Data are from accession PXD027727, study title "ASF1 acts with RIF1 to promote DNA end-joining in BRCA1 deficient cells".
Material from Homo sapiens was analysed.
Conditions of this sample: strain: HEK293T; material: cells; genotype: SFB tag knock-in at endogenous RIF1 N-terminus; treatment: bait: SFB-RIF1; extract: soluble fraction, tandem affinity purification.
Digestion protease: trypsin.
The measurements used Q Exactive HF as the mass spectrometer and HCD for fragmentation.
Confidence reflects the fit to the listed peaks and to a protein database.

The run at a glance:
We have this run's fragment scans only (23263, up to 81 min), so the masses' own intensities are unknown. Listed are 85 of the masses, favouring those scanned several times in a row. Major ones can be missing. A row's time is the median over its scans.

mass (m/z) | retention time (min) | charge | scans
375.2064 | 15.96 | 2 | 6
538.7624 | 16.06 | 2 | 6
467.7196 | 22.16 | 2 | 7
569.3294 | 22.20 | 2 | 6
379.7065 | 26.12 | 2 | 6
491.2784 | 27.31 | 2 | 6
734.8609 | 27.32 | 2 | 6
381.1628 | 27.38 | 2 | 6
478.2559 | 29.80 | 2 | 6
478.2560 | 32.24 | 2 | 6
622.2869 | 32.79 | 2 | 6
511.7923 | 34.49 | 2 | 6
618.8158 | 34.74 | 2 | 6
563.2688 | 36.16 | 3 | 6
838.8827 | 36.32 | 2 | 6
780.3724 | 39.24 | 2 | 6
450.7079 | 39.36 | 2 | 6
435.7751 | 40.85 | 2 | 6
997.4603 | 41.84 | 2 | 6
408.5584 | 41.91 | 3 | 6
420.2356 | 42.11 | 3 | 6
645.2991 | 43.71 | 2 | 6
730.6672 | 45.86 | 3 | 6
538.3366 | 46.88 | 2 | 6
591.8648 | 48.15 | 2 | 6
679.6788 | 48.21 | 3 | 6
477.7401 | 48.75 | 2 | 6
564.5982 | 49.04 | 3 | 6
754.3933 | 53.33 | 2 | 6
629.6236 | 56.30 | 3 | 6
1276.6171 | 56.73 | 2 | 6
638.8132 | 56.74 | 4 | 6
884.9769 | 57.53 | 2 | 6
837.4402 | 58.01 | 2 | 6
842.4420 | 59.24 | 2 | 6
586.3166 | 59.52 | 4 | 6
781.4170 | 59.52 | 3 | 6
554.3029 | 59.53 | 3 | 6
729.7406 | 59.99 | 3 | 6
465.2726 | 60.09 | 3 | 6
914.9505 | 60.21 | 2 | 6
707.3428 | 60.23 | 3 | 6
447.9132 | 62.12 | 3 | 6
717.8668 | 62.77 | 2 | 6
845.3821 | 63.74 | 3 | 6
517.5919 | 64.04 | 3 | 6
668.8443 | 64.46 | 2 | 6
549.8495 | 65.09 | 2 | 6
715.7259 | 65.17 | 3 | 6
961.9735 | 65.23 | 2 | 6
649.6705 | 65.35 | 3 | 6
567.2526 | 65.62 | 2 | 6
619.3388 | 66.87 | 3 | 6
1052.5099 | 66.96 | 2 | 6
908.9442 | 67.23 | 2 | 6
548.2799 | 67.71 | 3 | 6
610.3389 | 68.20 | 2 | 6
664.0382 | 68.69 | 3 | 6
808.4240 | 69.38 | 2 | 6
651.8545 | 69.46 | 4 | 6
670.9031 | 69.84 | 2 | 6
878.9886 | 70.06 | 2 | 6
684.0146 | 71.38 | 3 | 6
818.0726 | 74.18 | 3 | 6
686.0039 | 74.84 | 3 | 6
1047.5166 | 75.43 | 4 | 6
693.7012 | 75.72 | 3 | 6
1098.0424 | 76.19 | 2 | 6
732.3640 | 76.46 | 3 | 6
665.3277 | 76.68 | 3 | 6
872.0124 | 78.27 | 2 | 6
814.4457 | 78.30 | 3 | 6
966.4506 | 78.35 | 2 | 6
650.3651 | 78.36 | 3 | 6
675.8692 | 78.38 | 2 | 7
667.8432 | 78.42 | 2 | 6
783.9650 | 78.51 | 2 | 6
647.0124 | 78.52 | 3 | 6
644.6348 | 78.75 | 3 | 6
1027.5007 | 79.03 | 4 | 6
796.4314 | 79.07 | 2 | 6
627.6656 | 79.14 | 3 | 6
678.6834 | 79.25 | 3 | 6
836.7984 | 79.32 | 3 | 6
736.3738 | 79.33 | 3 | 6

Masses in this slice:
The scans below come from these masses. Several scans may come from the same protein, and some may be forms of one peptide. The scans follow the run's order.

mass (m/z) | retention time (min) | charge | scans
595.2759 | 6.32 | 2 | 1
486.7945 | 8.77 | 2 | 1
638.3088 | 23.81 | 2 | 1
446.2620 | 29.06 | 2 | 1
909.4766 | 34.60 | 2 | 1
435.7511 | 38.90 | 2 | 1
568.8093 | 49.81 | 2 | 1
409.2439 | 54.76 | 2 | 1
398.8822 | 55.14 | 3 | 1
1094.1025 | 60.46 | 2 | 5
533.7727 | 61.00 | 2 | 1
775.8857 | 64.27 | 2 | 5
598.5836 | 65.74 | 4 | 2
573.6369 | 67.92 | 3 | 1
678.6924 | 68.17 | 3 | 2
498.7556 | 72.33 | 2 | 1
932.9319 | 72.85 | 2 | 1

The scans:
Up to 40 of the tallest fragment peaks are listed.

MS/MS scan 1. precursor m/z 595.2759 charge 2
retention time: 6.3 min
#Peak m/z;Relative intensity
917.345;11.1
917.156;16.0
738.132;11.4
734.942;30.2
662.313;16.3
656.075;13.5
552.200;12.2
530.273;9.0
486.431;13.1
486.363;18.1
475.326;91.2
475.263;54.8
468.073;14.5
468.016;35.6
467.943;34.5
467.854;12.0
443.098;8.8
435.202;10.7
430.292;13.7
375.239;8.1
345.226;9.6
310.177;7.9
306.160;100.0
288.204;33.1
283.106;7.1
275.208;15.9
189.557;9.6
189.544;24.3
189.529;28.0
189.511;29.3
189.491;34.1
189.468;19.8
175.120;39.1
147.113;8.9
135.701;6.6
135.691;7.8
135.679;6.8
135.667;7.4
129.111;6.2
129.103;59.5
Peak assignments: no ion series assigned
Top candidate: unidentified

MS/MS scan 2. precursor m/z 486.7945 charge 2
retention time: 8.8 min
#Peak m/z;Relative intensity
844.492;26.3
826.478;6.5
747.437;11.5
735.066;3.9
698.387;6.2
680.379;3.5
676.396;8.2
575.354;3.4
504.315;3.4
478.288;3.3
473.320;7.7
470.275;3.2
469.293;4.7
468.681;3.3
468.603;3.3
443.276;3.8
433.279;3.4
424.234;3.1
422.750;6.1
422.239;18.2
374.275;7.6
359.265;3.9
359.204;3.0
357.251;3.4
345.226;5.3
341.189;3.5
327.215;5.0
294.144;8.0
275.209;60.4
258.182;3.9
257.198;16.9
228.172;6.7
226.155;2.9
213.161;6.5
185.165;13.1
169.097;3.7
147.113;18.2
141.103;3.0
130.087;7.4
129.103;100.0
Peak assignments: y1 147.113; y2 275.209; y4 433.279; y5 504.315; y6 575.354; y7 676.396; y8 747.437; y9 844.492; y9²⁺ 422.750; b2 226.155; b8 698.387; b9 826.478; y1-H2O 129.103; y1-NH3 130.087; y2-H2O 257.198; y2-NH3 258.182; b8-H2O 680.379; p-NH3²⁺ 478.288; internal PA-CO 141.103; internal PA 169.097
Top candidate: KPATAAGTKK (99%)
Protein: Histone H1.3 (H1-3, P16402)

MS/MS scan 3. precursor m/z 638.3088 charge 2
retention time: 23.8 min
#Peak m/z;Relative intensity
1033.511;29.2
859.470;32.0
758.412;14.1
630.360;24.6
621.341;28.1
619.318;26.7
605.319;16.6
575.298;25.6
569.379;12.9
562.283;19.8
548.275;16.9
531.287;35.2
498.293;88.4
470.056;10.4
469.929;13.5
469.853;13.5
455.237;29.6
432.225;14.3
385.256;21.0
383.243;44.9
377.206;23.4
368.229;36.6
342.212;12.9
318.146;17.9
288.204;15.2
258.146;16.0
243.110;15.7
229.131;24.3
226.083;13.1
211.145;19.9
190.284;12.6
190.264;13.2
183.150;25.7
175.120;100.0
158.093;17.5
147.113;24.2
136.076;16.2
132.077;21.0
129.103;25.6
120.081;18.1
Peak assignments: y1 175.120; y3 432.225; y4 531.287; y5 630.360; y6 758.412; y7 859.470; y8 1033.511; b2 243.110; y1-NH3 158.093; b2-NH3 226.083
Top candidate: NQC[+71.0371]TQVVQER (90%)
Protein: Desmoplakin (DSP, P15924)

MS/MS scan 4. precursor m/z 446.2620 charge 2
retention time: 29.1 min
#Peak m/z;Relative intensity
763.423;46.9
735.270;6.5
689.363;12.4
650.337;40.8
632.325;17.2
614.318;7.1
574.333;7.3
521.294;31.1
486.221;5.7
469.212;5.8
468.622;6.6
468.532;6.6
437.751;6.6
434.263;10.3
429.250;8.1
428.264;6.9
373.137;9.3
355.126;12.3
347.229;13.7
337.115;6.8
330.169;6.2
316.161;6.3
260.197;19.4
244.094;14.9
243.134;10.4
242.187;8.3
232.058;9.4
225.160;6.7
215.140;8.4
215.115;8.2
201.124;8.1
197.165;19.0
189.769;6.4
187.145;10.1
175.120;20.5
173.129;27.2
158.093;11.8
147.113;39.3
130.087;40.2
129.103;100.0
Peak assignments: y1 147.113; y2 260.197; y3 347.229; y4 434.263; y7 763.423; b6 632.325; y1-H2O 129.103; y1-NH3 130.087; y2-H2O 242.187; b6-H2O 614.318; p-NH3²⁺ 437.751; internal TVE 330.169
Top candidate: KTVESSLK (99%)
Protein: Keratin, type II cytoskeletal 78 (KRT78, Q8N1N4) (or a close relative), a common contaminant

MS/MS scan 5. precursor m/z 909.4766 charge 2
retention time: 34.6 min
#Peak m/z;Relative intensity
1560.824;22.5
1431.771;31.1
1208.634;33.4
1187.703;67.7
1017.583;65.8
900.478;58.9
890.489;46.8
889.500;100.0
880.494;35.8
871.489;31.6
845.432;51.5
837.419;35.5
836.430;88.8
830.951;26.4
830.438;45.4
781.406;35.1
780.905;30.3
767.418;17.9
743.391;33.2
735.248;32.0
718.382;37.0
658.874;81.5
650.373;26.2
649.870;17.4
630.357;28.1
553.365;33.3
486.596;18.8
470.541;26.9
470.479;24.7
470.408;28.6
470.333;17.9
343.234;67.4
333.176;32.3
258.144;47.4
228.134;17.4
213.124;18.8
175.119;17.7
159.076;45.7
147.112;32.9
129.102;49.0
Peak assignments: y1 147.112; y3 333.176; y8 889.500; y9 1017.583; y11 1187.703; y12²⁺ 658.874; y13 1431.771; y14 1560.824; y14²⁺ 780.905; y15²⁺ 830.438; b2 159.076; b3 258.144; b14²⁺ 743.391; b16²⁺ 836.430; y1-H2O 129.102; y8-H2O 871.489; y12-H2O²⁺ 649.870; y12-NH3²⁺ 650.373; p-H2O²⁺ 900.478; y14²⁺ M+1 781.406
Top candidate: SAVEDEGLKGK[Trimethyl]ISEADK (80%)
Protein: Heat shock 70 kDa protein 1A (HSPA1A, P0DMV8), if the peptide is right

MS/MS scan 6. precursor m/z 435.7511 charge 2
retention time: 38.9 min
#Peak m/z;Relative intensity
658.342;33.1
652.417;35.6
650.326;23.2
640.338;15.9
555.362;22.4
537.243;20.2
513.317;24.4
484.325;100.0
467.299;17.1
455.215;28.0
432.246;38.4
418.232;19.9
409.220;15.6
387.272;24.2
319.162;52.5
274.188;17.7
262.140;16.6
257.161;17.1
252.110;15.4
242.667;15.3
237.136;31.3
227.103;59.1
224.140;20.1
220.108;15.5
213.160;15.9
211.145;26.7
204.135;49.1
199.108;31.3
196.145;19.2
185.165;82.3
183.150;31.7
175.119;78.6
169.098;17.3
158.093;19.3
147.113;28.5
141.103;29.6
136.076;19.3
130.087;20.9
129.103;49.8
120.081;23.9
Peak assignments: y1 147.113; y2 262.140; y4 432.246; b2 211.145; y1-H2O 129.103; y1-NH3 130.087; a2 183.150
Top candidate: IPVEAVDK (60%)
Protein: Protocadherin alpha-7 (PCDHA7, Q9UN72) (or a close relative), if the peptide is right

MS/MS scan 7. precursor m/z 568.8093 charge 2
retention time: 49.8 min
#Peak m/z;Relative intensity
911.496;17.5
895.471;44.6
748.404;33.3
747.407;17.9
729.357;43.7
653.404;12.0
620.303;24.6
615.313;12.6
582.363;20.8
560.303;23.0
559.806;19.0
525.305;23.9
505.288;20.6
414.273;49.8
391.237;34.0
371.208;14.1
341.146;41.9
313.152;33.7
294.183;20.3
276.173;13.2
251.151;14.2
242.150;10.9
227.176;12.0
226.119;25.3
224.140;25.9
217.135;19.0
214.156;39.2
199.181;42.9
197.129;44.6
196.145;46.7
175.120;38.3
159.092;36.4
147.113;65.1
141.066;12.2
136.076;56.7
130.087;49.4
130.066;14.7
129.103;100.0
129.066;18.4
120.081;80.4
Peak assignments: y1 147.113; y2 294.183; y3 391.237; y5 620.303; y6 748.404; y7 895.471; b2 242.150; y1-H2O 129.103; y1-NH3 130.087; y2-H2O 276.173; b2-H2O 224.140; b3-H2O 371.208; b5-NH3 615.313; b6-NH3 729.357; a2 214.156; p-H2O²⁺ 559.806; p-NH3²⁺ 560.303; imm F 120.081
Top candidate: QLFKDNPFK (99%)
Protein: Threonine--tRNA ligase, mitochondrial (TARS2, Q9BW92)

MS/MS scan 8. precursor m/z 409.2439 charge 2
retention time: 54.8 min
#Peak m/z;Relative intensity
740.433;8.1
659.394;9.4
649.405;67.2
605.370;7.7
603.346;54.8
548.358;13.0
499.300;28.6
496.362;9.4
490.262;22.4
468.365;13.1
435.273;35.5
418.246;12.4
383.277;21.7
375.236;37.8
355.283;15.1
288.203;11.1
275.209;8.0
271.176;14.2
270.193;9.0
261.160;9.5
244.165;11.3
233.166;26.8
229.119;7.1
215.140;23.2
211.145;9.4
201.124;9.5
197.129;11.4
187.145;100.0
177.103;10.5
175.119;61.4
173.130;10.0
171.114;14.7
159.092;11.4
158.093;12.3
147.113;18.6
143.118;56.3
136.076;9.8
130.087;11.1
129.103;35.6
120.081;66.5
Peak assignments: no ion series assigned
Top candidate: none found

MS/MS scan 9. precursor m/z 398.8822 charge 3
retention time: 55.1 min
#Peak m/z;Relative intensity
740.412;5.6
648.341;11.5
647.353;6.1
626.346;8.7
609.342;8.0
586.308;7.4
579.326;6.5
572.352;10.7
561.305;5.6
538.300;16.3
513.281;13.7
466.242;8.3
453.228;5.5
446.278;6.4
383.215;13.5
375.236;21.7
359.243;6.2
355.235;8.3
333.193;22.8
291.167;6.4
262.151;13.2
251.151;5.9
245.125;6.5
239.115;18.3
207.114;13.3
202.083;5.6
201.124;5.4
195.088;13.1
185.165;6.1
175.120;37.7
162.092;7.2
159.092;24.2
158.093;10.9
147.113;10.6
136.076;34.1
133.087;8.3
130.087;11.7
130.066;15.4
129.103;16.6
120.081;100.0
Peak assignments: y1 175.120; y2 262.151; y3 375.236; y4 538.300; y5 609.342; y1-NH3 158.093; y2-NH3 245.125; imm Y 136.076; imm W 159.092
Top candidate: KAAWEAYLSR (99%)
Protein: Uridine 5'-monophosphate synthase (UMPS, P11172)

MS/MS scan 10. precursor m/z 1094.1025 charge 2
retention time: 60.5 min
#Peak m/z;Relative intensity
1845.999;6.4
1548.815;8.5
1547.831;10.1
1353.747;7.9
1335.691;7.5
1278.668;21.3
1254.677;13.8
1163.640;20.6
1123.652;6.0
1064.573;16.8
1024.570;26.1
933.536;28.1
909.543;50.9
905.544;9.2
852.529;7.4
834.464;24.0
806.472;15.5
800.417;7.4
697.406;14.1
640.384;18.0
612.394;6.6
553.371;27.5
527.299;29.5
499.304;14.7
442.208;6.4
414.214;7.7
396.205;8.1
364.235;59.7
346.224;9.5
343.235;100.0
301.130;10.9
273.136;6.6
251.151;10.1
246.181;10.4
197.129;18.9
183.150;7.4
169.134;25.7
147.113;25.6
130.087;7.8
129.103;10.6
Peak assignments: no ion series assigned
Top candidate: none found

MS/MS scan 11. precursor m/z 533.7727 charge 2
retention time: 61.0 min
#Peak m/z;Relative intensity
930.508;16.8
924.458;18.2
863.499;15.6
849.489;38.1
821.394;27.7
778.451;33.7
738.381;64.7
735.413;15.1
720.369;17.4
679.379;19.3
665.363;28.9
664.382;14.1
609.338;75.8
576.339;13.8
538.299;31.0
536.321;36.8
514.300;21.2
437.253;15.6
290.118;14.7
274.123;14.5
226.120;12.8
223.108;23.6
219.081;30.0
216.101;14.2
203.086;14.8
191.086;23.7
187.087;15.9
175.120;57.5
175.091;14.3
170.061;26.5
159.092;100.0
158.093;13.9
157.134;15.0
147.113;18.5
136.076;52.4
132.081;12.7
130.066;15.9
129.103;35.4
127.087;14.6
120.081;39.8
Compared with scan 9, this peptide measures about 128.09 Da lighter. Shared peaks include that scan's y1, y4 and y5.
Peak assignments: y1 175.120; y4 538.299; y5 609.338; y6 738.381; y7 924.458; y1-NH3 158.093; y6-H2O 720.369; imm Y 136.076; imm W 159.092
Top candidate: AAWEAYLSR (99%)
Protein: Uridine 5'-monophosphate synthase (UMPS, P11172)
Probable co-eluting peptide: M[Oxidation]AALEVYVR [z=2] - b2 219.081; b3 290.118; y3 437.253; y4 536.321; y5 665.363; y6 778.451; y7 849.489

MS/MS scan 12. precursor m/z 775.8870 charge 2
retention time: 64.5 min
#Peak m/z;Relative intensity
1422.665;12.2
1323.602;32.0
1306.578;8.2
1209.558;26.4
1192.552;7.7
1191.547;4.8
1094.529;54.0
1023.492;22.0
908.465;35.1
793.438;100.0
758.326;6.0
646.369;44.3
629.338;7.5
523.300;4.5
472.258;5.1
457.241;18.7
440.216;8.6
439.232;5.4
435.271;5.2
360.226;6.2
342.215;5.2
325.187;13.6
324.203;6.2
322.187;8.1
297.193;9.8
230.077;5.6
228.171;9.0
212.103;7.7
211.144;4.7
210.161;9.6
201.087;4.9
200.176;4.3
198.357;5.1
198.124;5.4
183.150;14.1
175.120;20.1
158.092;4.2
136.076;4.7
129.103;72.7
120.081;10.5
Peak assignments: no ion series assigned
Top candidate: no confident match

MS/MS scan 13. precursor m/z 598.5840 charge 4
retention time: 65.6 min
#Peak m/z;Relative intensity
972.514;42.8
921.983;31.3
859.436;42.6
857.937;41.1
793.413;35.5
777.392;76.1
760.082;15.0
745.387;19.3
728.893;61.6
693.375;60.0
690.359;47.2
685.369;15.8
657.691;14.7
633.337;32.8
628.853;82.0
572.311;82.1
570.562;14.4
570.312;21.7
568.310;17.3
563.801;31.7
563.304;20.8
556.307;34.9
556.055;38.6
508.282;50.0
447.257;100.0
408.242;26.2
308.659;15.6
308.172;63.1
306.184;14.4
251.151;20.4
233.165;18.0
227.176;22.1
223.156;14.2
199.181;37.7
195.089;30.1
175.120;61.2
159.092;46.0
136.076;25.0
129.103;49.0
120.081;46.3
Peak assignments: no ion series assigned
Top candidate: not identified

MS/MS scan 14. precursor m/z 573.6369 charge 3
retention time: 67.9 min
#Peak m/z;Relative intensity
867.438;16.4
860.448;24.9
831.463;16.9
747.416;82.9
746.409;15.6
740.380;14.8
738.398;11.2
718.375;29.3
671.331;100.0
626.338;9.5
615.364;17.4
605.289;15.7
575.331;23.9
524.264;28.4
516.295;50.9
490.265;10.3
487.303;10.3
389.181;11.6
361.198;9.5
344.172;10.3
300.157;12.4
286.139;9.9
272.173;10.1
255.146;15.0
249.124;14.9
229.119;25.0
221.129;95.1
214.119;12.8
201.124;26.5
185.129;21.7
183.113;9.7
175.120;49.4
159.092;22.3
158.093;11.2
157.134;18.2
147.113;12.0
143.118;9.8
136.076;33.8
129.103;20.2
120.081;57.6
Peak assignments: y1 175.120; y4 487.303; y6 747.416; b2 229.119; b3 300.157; y1-NH3 158.093; a2 201.124; internal DAV 286.139; internal PYQ 389.181; imm Y 136.076; imm W 159.092
Top candidate: IDAVAWNTTPYQLAR (90%)
Protein: Threonine--tRNA ligase, mitochondrial (TARS2, Q9BW92)

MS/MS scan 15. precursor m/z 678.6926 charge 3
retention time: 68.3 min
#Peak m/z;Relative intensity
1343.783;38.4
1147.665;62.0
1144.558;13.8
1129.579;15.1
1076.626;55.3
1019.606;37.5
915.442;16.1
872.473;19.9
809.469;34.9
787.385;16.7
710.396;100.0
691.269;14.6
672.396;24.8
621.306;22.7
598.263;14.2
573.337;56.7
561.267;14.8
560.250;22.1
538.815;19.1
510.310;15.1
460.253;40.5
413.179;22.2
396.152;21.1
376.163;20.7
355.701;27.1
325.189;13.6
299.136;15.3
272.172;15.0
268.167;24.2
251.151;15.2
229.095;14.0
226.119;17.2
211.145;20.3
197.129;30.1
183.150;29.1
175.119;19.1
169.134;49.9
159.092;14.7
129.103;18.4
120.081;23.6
Peak assignments: no ion series assigned
Top candidate: none found

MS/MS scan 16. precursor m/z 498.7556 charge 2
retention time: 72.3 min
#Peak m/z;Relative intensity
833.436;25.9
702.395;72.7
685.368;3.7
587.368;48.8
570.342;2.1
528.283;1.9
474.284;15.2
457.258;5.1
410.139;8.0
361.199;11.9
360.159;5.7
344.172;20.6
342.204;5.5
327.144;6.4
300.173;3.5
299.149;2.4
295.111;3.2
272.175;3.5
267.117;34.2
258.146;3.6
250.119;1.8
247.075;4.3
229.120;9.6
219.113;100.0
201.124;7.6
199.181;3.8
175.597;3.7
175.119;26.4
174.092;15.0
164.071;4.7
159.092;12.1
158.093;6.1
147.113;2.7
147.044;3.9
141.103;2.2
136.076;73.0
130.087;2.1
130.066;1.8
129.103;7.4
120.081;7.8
Peak assignments: y1 175.119; y2 361.199; y3 474.284; y4 587.368; y5 702.395; y6 833.436; b2 295.111; b3 410.139; y1-NH3 158.093; y2-NH3 344.172; y3-NH3 457.258; y4-NH3 570.342; y5-NH3 685.368; a2 267.117; internal DL-CO 201.124; internal DL 229.120; internal MD 247.075; internal LW-CO 272.175; internal LW 300.173; internal DLL 342.204; internal MDL 360.159; internal DLLW 528.283; imm Y 136.076; imm W 159.092
Top candidate: YMDLLWR (99%)
Protein: Nuclear pore complex protein Nup155 (NUP155, O75694)

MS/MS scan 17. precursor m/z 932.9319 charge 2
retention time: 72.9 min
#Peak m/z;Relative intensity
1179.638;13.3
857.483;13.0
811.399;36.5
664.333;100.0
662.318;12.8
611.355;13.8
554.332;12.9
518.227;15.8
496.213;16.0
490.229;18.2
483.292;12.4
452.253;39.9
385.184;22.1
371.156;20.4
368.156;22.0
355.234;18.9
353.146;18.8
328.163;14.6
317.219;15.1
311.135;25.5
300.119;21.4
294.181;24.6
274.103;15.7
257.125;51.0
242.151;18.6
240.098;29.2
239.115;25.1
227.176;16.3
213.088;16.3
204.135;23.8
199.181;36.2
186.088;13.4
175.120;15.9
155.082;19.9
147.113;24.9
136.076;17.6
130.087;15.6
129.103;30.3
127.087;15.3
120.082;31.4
Peak assignments: y1 147.113; y2 204.135; y3 317.219; y5 611.355; b2 155.082; y1-H2O 129.103; y1-NH3 130.087; a2 127.087; imm F 120.082; imm Y 136.076
Top candidate: GPSTEYGFYHDFFLGK (90%)
Protein: Threonine--tRNA ligase, mitochondrial (TARS2, Q9BW92)

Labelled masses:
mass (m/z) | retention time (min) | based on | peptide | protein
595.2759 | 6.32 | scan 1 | unassigned | -
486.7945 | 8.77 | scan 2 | KPATAAGTKK | H1-3
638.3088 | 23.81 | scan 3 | NQC[+71.0371]TQVVQER | DSP
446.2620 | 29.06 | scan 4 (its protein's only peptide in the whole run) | KTVESSLK | KRT78 (or a close relative), a contaminant (rests on one peptide)
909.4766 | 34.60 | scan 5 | SAVEDEGLKGK[Trimethyl]ISEADK (uncertain) | HSPA1A, if the peptide is right
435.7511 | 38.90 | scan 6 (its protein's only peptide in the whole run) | IPVEAVDK (uncertain) | PCDHA7 (or a close relative), if the peptide is right (rests on one peptide)
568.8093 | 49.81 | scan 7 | QLFKDNPFK | TARS2
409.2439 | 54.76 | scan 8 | unassigned | -
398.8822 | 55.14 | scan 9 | KAAWEAYLSR | UMPS
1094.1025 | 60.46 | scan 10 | unassigned | -
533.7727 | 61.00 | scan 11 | AAWEAYLSR | UMPS
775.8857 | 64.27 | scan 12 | unassigned | -
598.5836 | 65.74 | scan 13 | unassigned | -
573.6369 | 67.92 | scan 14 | IDAVAWNTTPYQLAR | TARS2
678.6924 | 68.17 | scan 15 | unassigned | -
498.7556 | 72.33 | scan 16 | YMDLLWR | NUP155
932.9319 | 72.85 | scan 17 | GPSTEYGFYHDFFLGK | TARS2

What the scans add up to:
- Scans 7, 14 and 17: 3 peptides of Threonine--tRNA ligase, mitochondrial (TARS2, Q9BW92). These scans cover residues 71-85, 154-169 and 207-215 of its 718 residues.
- Scans 9 and 11: 2 peptides of Uridine 5'-monophosphate synthase (UMPS, P11172). These scans cover residues 468-477 of its 480 residues.